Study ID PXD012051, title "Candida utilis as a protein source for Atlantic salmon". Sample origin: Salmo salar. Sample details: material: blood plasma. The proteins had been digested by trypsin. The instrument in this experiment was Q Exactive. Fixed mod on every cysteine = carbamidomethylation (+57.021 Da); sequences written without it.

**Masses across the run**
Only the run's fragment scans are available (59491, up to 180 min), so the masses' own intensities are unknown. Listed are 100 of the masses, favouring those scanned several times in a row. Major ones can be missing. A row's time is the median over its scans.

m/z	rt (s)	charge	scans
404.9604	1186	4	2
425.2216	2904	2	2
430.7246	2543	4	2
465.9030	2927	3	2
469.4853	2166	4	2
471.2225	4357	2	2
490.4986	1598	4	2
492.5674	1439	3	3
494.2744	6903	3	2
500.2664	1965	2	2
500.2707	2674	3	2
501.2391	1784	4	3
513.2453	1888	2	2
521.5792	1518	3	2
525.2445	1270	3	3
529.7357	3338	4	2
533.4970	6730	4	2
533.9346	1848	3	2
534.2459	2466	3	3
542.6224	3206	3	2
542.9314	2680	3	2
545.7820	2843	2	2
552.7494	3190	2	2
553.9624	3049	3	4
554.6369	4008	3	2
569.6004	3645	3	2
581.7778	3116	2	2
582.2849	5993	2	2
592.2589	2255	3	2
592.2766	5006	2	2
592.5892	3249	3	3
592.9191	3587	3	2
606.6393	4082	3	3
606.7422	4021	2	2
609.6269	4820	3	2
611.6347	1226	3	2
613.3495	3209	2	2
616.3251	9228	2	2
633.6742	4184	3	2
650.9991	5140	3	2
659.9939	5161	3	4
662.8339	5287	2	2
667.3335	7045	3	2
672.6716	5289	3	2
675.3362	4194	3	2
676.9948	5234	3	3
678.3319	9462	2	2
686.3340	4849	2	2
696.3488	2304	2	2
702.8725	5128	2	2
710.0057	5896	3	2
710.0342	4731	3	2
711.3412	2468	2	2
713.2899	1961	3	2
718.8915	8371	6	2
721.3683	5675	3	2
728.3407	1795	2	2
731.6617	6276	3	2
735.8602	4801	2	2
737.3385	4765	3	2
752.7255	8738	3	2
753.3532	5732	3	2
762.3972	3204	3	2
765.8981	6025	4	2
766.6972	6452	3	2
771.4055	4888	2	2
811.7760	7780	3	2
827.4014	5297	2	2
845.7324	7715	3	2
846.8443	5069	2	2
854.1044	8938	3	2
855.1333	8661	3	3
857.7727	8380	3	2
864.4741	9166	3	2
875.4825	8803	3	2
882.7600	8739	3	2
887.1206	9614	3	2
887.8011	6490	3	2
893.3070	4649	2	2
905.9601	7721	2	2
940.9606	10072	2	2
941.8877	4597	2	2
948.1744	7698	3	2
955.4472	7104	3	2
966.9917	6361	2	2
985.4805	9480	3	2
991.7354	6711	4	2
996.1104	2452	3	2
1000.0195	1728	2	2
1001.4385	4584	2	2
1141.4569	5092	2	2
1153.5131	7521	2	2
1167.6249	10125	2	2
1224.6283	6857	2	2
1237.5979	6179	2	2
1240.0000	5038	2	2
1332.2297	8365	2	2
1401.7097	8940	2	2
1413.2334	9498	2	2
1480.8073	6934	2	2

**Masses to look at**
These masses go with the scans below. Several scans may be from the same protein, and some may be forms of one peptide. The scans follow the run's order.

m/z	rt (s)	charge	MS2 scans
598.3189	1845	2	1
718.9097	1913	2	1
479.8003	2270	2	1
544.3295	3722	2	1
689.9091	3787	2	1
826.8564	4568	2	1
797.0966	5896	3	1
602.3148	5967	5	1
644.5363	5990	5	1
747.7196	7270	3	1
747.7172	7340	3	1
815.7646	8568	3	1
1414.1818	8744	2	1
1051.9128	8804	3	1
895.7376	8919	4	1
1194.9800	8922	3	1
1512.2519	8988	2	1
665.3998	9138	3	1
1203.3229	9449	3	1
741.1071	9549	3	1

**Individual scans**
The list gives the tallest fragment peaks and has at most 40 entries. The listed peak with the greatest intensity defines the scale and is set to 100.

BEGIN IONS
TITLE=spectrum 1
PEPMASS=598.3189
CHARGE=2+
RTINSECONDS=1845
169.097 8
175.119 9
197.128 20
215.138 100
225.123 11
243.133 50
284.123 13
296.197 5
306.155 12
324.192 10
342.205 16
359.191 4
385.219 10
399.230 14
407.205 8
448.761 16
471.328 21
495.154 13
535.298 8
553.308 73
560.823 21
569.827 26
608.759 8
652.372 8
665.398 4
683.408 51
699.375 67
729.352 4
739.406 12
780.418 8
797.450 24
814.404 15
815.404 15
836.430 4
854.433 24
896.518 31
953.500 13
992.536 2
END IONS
Candidates, best first:
1. ELVDSVPAHTK [0.99]
Protein: Plasma protease C1 inhibitor isoform X1 (LOC106609962, A0ABM3F5N5)
Assignments:
mz,ion
215.138,a2
553.308,y5
243.133,b2
854.433,y8
197.128,int(VP)
342.205,b3
953.500,y9
739.406,y7
306.155,int(PAH)
225.123,b2-H2O
385.219,y3
324.192,b3-H2O
407.205,int(PAHT)
169.097,int(PA)
535.298,y5-H2O
652.372,y6
836.430,y8-H2O

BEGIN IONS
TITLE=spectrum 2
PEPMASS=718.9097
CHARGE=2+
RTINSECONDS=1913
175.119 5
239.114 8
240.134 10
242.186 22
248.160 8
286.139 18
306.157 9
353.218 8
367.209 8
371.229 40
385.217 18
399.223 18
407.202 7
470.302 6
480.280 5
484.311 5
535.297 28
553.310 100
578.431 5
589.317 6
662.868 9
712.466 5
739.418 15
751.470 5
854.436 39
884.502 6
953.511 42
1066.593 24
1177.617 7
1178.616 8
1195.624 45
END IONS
Against scan 1, the neutral mass is about 241.18 Da heavier. The peaks in common include that scan's y3, y5, y7, y8 and y9. Moved by the same mass: that scan's b2 to 484.311 (b4 here).
Candidates, best first:
1. IKELVDSVPAHTK [0.99]
Protein: Plasma protease C1 inhibitor isoform X1 (LOC106609962, A0ABM3F5N5)
Assignments:
mz,ion
553.310,y5
1195.624,y11
953.511,y9
371.229,b3
854.436,y8
535.297,y5-H2O
1066.593,y10
242.186,b2
385.217,y3
739.418,y7
306.157,int(PAH)
248.160,y2
1178.616,y11-NH3
353.218,b3-H2O
239.114,int(HT)
367.209,y3-H2O
407.202,int(PAHT)
1177.617,y11-H2O
589.317,y11-H2O^2
884.502,b8
484.311,b4

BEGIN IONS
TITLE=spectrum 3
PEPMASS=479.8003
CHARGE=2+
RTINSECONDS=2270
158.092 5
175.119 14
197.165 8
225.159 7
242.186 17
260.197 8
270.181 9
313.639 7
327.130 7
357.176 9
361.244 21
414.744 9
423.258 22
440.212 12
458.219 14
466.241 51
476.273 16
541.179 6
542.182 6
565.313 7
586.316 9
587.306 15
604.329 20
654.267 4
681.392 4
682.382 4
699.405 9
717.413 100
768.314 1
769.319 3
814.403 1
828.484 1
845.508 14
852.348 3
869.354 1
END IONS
Candidates, best first:
1. LKLQDTLK [0.99]
Protein: Plasma protease C1 inhibitor isoform X1 (LOC106609962, A0ABM3F5N5)
Assignments:
mz,ion
717.413,y6
423.258,y7^2
361.244,y3
604.329,y5
242.186,b2
476.273,y4
587.306,y5-NH3
845.508,y7
699.405,b6
357.176,int(LQD)
414.744,y7-NH3^2
586.316,y5-H2O
260.197,y2
225.159,b2-NH3
682.382,b6-NH3
681.392,b6-H2O
828.484,y7-NH3
Probable co-eluting peptide: GGEHCINTVGSFR (3+), giving y1 175.119, y4 466.241, b5 541.179, b6 654.267, b8 869.354

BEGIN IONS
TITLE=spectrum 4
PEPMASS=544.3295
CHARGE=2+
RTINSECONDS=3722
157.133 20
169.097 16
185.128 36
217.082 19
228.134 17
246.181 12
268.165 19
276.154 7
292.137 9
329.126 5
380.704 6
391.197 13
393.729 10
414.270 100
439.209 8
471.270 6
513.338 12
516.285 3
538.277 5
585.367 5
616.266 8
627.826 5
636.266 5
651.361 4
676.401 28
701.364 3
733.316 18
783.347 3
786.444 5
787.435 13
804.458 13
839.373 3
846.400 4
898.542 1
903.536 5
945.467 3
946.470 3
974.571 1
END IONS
Candidates, best first:
1. LAVQYVPAVK [0.99]
Protein: Plasma protease C1 inhibitor isoform X1 (LOC106609962, A0ABM3F5N5)
Assignments:
mz,ion
414.270,y4
185.128,b2
676.401,y6
157.133,a2
268.165,int(VPA)
228.134,int(VQ)
169.097,int(PA)
391.197,int(VQY)
787.435,y7-NH3
804.458,y7
513.338,y5
246.181,y2
903.536,y8
974.571,y9
Probable co-eluting peptide: DEPGHFVLPCAEEK (3+), giving y2 276.154, y5 636.266, y6 733.316, y7 846.400, y8 945.467

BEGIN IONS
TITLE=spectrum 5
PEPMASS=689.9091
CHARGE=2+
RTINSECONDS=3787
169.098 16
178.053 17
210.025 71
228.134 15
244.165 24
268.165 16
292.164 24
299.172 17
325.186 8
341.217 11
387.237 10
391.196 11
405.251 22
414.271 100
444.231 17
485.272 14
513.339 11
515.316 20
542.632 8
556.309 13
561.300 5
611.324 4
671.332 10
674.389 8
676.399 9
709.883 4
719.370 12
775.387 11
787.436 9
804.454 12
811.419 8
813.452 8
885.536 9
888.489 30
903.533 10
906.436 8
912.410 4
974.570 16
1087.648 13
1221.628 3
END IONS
Against scan 4, this peptide measures about 291.16 Da heavier. The peaks in common include that scan's y4, y5, y6, y7, y8 and y9.
Candidates, best first:
1. YKLAVQYVPAVK [0.99]
Protein: Plasma protease C1 inhibitor isoform X1 (LOC106609962, A0ABM3F5N5)
Assignments:
mz,ion
414.271,y4
292.164,b2
405.251,b3
299.172,int(AVQ)
974.570,y9
268.165,int(VPA)
1087.648,y10
804.454,y7
513.339,y5
391.196,int(VQY)
903.533,y8
387.237,b3-H2O
676.399,y6
787.436,y7-NH3

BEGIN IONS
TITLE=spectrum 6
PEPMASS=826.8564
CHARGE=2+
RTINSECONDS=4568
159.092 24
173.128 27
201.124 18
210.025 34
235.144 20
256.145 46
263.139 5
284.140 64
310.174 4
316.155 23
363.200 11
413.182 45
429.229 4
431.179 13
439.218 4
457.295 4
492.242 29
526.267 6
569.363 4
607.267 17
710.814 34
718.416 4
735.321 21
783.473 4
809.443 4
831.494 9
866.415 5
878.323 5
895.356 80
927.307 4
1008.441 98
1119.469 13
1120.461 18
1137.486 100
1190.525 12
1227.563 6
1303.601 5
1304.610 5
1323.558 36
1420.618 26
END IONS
Candidates, best first:
1. MTPWELCQDETSR [0.99]
Protein: Plasma protease C1 inhibitor isoform X1 (LOC106609962, A0ABM3F5N5)
Assignments:
mz,ion
1137.486,y9
1008.441,y8
895.356,y7
284.140,int(PW)
256.145,int(PW-CO)
413.182,int(PWE)
1323.558,y10
710.814,y11^2
492.242,y4
1420.618,y11
159.092,immonium W
735.321,y6
1120.461,y9-NH3
607.267,y5
1119.469,y9-H2O
363.200,y3
526.267,int(PWEL)
878.323,y7-NH3

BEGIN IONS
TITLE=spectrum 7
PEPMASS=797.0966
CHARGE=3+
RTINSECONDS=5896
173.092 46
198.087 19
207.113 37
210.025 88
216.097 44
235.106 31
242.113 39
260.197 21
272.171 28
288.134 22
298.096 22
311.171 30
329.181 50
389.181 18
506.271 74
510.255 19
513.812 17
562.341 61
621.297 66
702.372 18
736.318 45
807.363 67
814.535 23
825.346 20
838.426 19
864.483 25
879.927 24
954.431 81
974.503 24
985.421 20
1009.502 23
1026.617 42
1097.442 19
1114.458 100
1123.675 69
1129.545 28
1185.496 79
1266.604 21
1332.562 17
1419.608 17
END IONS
Candidates, best first:
1. NTLICHVSGFHPPDISIQLLK [0.90]
Protein: Beta-2-microglobulin (B2m, Q9DD37)
Assignments:
mz,ion
1123.675,y10
562.341,y10^2
329.181,b3
216.097,b2
1026.617,y9
311.171,b3-H2O
1129.545,b10
974.503,y17^2
814.535,y7
260.197,y2
1266.604,b11
198.087,b2-H2O
510.255,int(PPDIS)
838.426,b7
513.812,y9^2

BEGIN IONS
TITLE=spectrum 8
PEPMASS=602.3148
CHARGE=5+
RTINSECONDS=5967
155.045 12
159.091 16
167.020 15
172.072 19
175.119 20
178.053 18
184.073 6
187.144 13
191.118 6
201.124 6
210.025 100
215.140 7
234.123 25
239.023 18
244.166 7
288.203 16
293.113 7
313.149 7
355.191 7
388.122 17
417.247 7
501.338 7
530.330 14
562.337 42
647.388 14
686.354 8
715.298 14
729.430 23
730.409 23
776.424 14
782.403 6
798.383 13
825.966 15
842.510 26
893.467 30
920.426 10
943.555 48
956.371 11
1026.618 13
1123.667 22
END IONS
Relative to scan 7, the neutral mass is about 618.27 Da heavier. The peaks in common include scan 7's y9, y10 and y10^2.
Candidates, best first:
1. GNFGDKNTLICHVSGFHPPDISIQLLK [0.90]
Protein: Beta-2-microglobulin (B2m, Q9DD37)
Assignments:
mz,ion
562.337,y10^2
1123.667,y10
172.072,b2
825.966,y15^2
776.424,y14^2
1026.618,y9
187.144,y3^2
155.045,b2-NH3
501.338,y4

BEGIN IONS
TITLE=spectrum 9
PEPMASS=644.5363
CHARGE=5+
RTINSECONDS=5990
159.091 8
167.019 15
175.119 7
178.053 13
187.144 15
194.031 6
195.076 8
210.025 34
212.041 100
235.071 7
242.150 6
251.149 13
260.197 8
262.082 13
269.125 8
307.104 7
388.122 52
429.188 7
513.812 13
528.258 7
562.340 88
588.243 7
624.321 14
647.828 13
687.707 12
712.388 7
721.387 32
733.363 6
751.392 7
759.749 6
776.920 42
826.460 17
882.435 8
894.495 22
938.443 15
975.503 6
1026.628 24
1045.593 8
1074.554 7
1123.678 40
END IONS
Compared with scan 8, the neutral mass is about 211.11 Da heavier. The peaks in common include that scan's y3^2, y9, y10 and y10^2.
Candidates, best first:
1. NPGNFGDKNTLICHVSGFHPPDISIQLLK [0.90]
Protein: Beta-2-microglobulin (B2m, Q9DD37)
Assignments:
mz,ion
562.340,y10^2
1123.678,y10
1026.628,y9
894.495,y16^2
187.144,y3^2
513.812,y9^2
687.707,y18^3
269.125,b3
260.197,y2
195.076,b2-NH3
588.243,int(PGNFGD)
429.188,int(SGFH)

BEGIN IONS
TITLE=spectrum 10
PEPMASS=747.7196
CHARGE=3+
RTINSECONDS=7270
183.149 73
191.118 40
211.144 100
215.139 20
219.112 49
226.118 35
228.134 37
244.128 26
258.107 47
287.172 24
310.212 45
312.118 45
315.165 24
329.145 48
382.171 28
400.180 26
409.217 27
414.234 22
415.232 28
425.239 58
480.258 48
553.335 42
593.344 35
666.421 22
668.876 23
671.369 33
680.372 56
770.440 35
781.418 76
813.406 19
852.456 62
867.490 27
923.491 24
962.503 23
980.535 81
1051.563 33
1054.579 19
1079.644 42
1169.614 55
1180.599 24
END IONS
Candidates, best first:
1. AFLTLTEEGVEAGAATSLAFSR [0.99]
Protein: Plasma protease C1 inhibitor isoform X1 (LOC106609962, A0ABM3F5N5)
Assignments:
mz,ion
980.535,y10
781.418,y7
852.456,y8
680.372,y6
219.112,b2
329.145,int(EAGA)
480.258,y4
258.107,int(EAG)
191.118,a2
593.344,y5
226.118,int(AAT-H2O)
1051.563,y11
415.232,b4-H2O
409.217,y3
244.128,int(AAT)
1180.599,y12
923.491,y9
962.503,y10-H2O

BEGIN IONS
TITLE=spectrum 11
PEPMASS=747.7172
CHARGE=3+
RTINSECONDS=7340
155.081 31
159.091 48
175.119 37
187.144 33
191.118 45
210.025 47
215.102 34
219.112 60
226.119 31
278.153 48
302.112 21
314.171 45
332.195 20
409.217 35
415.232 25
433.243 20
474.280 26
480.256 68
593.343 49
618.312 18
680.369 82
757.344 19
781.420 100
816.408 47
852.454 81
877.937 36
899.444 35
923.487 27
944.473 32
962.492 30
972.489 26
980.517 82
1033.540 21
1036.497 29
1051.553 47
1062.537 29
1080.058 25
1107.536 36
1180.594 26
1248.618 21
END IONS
The same precursor as scan 10. The peaks in common include that scan's y5, y6, y7, y8, y9, y10, y11 and y12.
Candidates, best first:
1. AFLTLTEEGVEAGAATSLAFSR [0.99]
Protein: Plasma protease C1 inhibitor isoform X1 (LOC106609962, A0ABM3F5N5)
Assignments:
mz,ion
781.420,y7
980.517,y10
680.369,y6
852.454,y8
480.256,y4
219.112,b2
593.343,y5
1051.553,y11
191.118,a2
175.119,y1
409.217,y3
944.473,b9-H2O
962.492,b9
923.487,y9
1180.594,y12
415.232,b4-H2O
1033.540,y11-H2O
332.195,b3
433.243,b4

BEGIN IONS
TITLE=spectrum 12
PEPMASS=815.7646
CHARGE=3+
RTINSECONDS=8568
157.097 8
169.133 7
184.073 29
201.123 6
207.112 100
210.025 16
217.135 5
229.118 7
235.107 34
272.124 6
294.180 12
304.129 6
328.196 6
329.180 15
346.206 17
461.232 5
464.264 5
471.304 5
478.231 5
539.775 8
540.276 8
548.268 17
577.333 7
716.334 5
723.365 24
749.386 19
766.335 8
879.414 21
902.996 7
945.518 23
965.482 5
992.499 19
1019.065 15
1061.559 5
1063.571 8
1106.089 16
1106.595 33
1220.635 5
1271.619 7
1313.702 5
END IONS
Candidates, best first:
1. SFSSFSALRPFLIILW[Dioxidation]SDQAK [0.40]
2. other [0.60]
Protein: Plasma protease C1 inhibitor isoform X1 (LOC106609962, A0ABM3F5N5), if the peptide is right
Assignments:
mz,ion
207.112,a2
235.107,b2
1106.595,y19^2 isotope
945.518,y16^2
879.414,y7
992.499,y8
548.268,y5
346.206,y3
1106.089,y19^2
329.180,y3-NH3
1019.065,y17^2
766.335,y6
328.196,y3-H2O
201.123,y2-NH3
304.129,b3-H2O
965.482,b9-H2O
461.232,y4

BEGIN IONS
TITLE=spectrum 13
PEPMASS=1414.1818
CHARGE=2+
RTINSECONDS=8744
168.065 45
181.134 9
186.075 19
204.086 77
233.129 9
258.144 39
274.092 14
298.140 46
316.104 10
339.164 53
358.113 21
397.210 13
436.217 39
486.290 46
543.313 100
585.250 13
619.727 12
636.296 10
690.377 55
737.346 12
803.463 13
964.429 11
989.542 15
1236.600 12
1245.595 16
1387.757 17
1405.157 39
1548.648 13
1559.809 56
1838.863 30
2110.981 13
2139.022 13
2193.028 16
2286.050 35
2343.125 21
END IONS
Candidates, best first:
1. [Gln->pyro-Glu]-QLNPAETGEMVDGDRLEWLFGPLEK [0.90]
Protein: Plasma protease C1 inhibitor isoform X1 (LOC106609962, A0ABM3F5N5)
Assignments:
mz,ion
543.313,y5
1559.809,y13
690.377,y6
339.164,b3
298.140,int(PAE)
486.290,y4
436.217,b4
258.144,y2-H2O
1387.757,y11
989.542,y8
803.463,y7
585.250,int(PAETGE)
737.346,b7
636.296,b6

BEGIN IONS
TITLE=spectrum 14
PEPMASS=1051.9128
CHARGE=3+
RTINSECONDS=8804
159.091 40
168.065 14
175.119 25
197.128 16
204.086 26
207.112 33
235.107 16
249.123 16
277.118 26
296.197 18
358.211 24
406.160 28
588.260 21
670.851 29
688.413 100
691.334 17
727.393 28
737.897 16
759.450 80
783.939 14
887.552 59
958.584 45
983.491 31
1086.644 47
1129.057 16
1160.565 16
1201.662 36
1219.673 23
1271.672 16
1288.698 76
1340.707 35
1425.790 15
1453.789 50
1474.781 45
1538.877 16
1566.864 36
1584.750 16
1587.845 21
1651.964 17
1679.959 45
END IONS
Candidates, best first:
1. SFSSFSALRPFLIILWSDQAKAPLFVGR [0.99]
Protein: Plasma protease C1 inhibitor isoform X1 (LOC106609962, A0ABM3F5N5)
Assignments:
mz,ion
688.413,y6
759.450,y7
1288.698,y12
887.552,y8
1453.789,b13
1086.644,y10
958.584,y9
1474.781,y13
1679.959,b15
159.091,immonium W
1201.662,y11
1566.864,b14
1340.707,b12
207.112,a2
983.491,b9
670.851,b12^2
727.393,b13^2
175.119,y1
358.211,int(PFL)
1587.845,y14
1651.964,a15
737.897,y13^2
1538.877,a14
1271.672,y12-NH3
235.107,b2
1425.790,a13
783.939,b14^2

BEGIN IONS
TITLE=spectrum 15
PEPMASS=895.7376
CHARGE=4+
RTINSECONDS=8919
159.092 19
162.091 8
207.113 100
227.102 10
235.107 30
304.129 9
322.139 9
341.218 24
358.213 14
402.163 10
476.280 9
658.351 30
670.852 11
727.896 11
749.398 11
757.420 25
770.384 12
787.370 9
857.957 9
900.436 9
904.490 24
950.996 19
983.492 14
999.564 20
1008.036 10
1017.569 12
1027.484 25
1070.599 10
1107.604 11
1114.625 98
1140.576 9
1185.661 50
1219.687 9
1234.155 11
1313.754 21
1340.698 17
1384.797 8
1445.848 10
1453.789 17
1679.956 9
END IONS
Relative to scan 14, this peptide measures about 426.20 Da heavier. The peaks in common include scan 14's b2, b9, b12, b12^2, b13 and b15. Shifted by that mass, divided by the ion's charge: scan 14's y6 to 1114.625 (y10 here), y7 to 1185.661 (y11 here), y8 to 1313.754 (y12 here), y9 to 1384.797 (y13 here), y13^2 to 950.996 (y17^2 here).
Candidates, best first:
1. SFSSFSALRPFLIILWSDQAKAPLFVGRVTEP [0.90]
Protein: Plasma protease C1 inhibitor isoform X1 (LOC106609962, A0ABM3F5N5)
Assignments:
mz,ion
207.113,a2
1114.625,y10
1185.661,y11
235.107,b2
658.351,y6
757.420,y7
904.490,y8
1313.754,y12
999.564,y9-H2O
950.996,y17^2
159.092,immonium W
1340.698,b12
1453.789,b13
358.213,int(PFL)
983.492,b9
1017.569,y9
670.852,b12^2
227.102,y2-H2O
402.163,int(SDQA)
304.129,b3-H2O
322.139,b3
1679.956,b15
857.957,y16^2
1384.797,y13

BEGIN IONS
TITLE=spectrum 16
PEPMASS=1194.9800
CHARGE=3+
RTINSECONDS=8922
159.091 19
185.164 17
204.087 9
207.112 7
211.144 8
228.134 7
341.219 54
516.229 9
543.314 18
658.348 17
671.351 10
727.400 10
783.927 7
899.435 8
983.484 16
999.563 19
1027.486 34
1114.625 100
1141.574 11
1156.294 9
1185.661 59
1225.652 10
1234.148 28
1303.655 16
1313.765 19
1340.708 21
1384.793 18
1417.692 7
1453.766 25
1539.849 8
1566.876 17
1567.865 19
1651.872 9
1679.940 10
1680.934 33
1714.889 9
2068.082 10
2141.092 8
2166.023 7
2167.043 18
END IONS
Candidates, best first:
1. SFSSFSALRPFLIILWSDQ[Deamidated]AKAPLFVGRVTEP as its M+2 isotope [0.75]
2. SFSSFSALRPFLIILWSDQAKAPLFVGRVTEP as its M+3 isotope [0.15]
Deamidation and a 13C precursor both add about 1 Da.
Protein: Plasma protease C1 inhibitor isoform X1 (LOC106609962, A0ABM3F5N5)
Assignments under the best match:
mz,ion
1114.625,y10
1185.661,y11
1680.934,b15 isotope
1234.148,b22^2
1453.766,b13
1340.708,b12
159.091,immonium W
999.563,y9-H2O
1313.765,y12
1384.793,y13
1566.876,b14
658.348,y6
983.484,b9
727.400,b13^2
1679.940,b15
1225.652,b22-NH3^2
2068.082,b18
211.144,int(PL)
783.927,b14^2
207.112,a2

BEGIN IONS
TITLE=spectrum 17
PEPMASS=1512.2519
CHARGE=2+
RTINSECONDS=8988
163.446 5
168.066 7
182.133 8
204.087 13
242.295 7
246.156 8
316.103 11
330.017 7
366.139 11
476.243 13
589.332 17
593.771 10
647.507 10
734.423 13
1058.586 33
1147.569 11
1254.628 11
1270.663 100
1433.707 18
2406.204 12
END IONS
Candidates, best first:
1. IGLSELFDSANLCGLYPDNELLLTEAR [0.90]
Protein: Plasma protease C1 inhibitor isoform X1 (LOC106609962, A0ABM3F5N5)
Assignments:
mz,ion
1270.663,y11
1058.586,y9
1433.707,y12
589.332,y5
476.243,y4
1147.569,b11
246.156,y2

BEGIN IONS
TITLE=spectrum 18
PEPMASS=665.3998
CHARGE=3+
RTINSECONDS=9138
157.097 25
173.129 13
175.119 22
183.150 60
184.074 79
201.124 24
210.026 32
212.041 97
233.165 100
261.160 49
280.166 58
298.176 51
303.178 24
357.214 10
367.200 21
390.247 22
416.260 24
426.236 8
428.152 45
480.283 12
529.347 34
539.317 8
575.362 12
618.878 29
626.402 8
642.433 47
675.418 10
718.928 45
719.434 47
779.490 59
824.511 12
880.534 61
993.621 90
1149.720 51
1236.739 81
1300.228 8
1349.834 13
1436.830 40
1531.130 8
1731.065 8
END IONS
Candidates, best first:
1. LFSPISISGVLTHLLLGAR [0.99]
Protein: Plasma protease C1 inhibitor isoform X1 (LOC106609962, A0ABM3F5N5)
Assignments:
mz,ion
233.165,a2
993.621,y9
1236.739,y12
880.534,y8
779.490,y7
280.166,int(SPI-H2O)
298.176,int(SPI)
1149.720,y11
261.160,b2
642.433,y6
719.434,y14^2 isotope
718.928,y14^2
1436.830,y14
529.347,y5
618.878,y12^2
157.097,int(GV)
201.124,int(IS)
303.178,y3
416.260,y4
175.119,y1
390.247,y7^2
173.129,int(IS-CO)
1349.834,y13
575.362,y11^2
357.214,int(ISGV)
675.418,y13^2

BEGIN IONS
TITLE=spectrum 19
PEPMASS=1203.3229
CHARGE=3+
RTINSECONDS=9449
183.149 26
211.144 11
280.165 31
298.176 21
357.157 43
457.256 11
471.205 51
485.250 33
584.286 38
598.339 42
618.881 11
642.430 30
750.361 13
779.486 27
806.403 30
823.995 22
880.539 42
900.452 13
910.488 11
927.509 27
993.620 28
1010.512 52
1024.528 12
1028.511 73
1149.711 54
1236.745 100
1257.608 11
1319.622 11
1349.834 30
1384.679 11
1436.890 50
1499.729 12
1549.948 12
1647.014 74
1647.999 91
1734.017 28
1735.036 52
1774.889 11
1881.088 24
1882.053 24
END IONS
Candidates, best first:
1. LYAHLSQSQPMQNLLFSPISISGVLTHLLLGAR as its M+3 isotope [0.50]
2. LYAHLSQSQPMQN[Deamidated]LLFSPISISGVLTHLLLGAR as its M+2 isotope [0.45]
Deamidation and a 13C precursor both add about 1 Da.
Protein: Plasma protease C1 inhibitor isoform X1 (LOC106609962, A0ABM3F5N5)
Assignments under the best match:
mz,ion
1236.745,y12
1647.014,y16
1028.511,b9
1149.711,y11
1010.512,b9-H2O
471.205,int(PMQN)
357.157,int(QPM)
598.339,b5
880.539,y8
584.286,int(PMQNL)
485.250,b4
280.165,int(SPI-H2O)
806.403,b14^2
642.430,y6
1349.834,y13
993.620,y9
1734.017,y17
779.486,y7
183.149,int(PI-CO)
1881.088,y18
823.995,y16^2
298.176,int(SPI)
900.452,b8
1549.948,y15
211.144,int(PI)
457.256,a4
618.881,y12^2
1384.679,b12

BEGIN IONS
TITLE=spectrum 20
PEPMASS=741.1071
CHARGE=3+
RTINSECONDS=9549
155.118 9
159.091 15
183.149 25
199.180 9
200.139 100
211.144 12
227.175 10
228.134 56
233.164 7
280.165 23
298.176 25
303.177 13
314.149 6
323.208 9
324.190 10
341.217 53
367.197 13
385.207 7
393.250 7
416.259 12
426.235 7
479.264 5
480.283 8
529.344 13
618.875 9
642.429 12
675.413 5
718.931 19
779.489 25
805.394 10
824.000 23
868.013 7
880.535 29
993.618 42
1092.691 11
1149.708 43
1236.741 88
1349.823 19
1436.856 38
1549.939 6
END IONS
Relative to scan 18, this peptide measures about 227.12 Da heavier. Shared peaks include scan 18's y9, y11, y12, y12^2, y13, y13^2, y14 and y14^2.
Candidates, best first:
1. NLLFSPISISGVLTHLLLGAR [0.99]
Protein: Plasma protease C1 inhibitor isoform X1 (LOC106609962, A0ABM3F5N5)
Assignments:
mz,ion
200.139,a2
1236.741,y12
228.134,b2
341.217,b3
1149.708,y11
993.618,y9
1436.856,y14
880.535,y8
183.149,int(PI-CO)
298.176,int(SPI)
779.489,y7
280.165,int(SPI-H2O)
824.000,y16^2
1349.823,y13
718.931,y14^2
529.344,y5
303.177,y3
416.259,y4
211.144,int(PI)
642.429,y6
1092.691,y10
227.175,int(LL)
324.190,b3-NH3
323.208,b3-H2O
199.180,int(LL-CO)
618.875,y12^2
385.207,int(SPIS)
1549.939,y15
675.413,y13^2

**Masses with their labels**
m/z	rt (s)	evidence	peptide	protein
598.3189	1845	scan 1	ELVDSVPAHTK	Plasma protease C1 inhibitor isoform X1 (A0ABM3F5N5)
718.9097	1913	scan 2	IKELVDSVPAHTK	Plasma protease C1 inhibitor isoform X1 (A0ABM3F5N5)
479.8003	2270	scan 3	LKLQDTLK	Plasma protease C1 inhibitor isoform X1 (A0ABM3F5N5)
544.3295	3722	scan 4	LAVQYVPAVK	Plasma protease C1 inhibitor isoform X1 (A0ABM3F5N5)
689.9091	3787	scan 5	YKLAVQYVPAVK	Plasma protease C1 inhibitor isoform X1 (A0ABM3F5N5)
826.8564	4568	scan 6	MTPWELCQDETSR	Plasma protease C1 inhibitor isoform X1 (A0ABM3F5N5)
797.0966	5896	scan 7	NTLICHVSGFHPPDISIQLLK	B2m
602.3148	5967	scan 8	GNFGDKNTLICHVSGFHPPDISIQLLK	B2m
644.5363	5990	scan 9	NPGNFGDKNTLICHVSGFHPPDISIQLLK	B2m
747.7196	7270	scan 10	AFLTLTEEGVEAGAATSLAFSR	Plasma protease C1 inhibitor isoform X1 (A0ABM3F5N5)
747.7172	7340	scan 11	AFLTLTEEGVEAGAATSLAFSR	Plasma protease C1 inhibitor isoform X1 (A0ABM3F5N5)
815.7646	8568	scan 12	SFSSFSALRPFLIILW[Dioxidation]SDQAK (only a guess)	Plasma protease C1 inhibitor isoform X1 (A0ABM3F5N5), if the peptide is right
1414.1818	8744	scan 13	[Gln->pyro-Glu]-QLNPAETGEMVDGDRLEWLFGPLEK	Plasma protease C1 inhibitor isoform X1 (A0ABM3F5N5)
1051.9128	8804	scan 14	SFSSFSALRPFLIILWSDQAKAPLFVGR	Plasma protease C1 inhibitor isoform X1 (A0ABM3F5N5)
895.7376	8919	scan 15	SFSSFSALRPFLIILWSDQAKAPLFVGRVTEP	Plasma protease C1 inhibitor isoform X1 (A0ABM3F5N5)
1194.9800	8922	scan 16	SFSSFSALRPFLIILWSDQ[Deamidated]AKAPLFVGRVTEP as its M+2 isotope (uncertain)	Plasma protease C1 inhibitor isoform X1 (A0ABM3F5N5)
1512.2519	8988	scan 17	IGLSELFDSANLCGLYPDNELLLTEAR	Plasma protease C1 inhibitor isoform X1 (A0ABM3F5N5)
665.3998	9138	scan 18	LFSPISISGVLTHLLLGAR	Plasma protease C1 inhibitor isoform X1 (A0ABM3F5N5)
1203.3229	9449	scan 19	LYAHLSQSQPMQNLLFSPISISGVLTHLLLGAR as its M+3 isotope (uncertain)	Plasma protease C1 inhibitor isoform X1 (A0ABM3F5N5)
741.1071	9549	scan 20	NLLFSPISISGVLTHLLLGAR	Plasma protease C1 inhibitor isoform X1 (A0ABM3F5N5)

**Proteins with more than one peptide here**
- Scans 1, 2, 3, 4, 5, 6, 10, 11, 13, 14, 15, 16, 17, 18, 19 and 20: 14 peptides of Plasma protease C1 inhibitor isoform X1 (LOC106609962, A0ABM3F5N5). These scans cover residues 158-182, 235-247, 264-296, 325-332, 387-399, 443-454, 530-556 and 559-612 of its 612 residues. Scan 12 may belong here too.
- Scans 7, 8 and 9: 3 peptides of Beta-2-microglobulin (B2m, Q9DD37). These scans cover residues 32-60 of its 116 residues.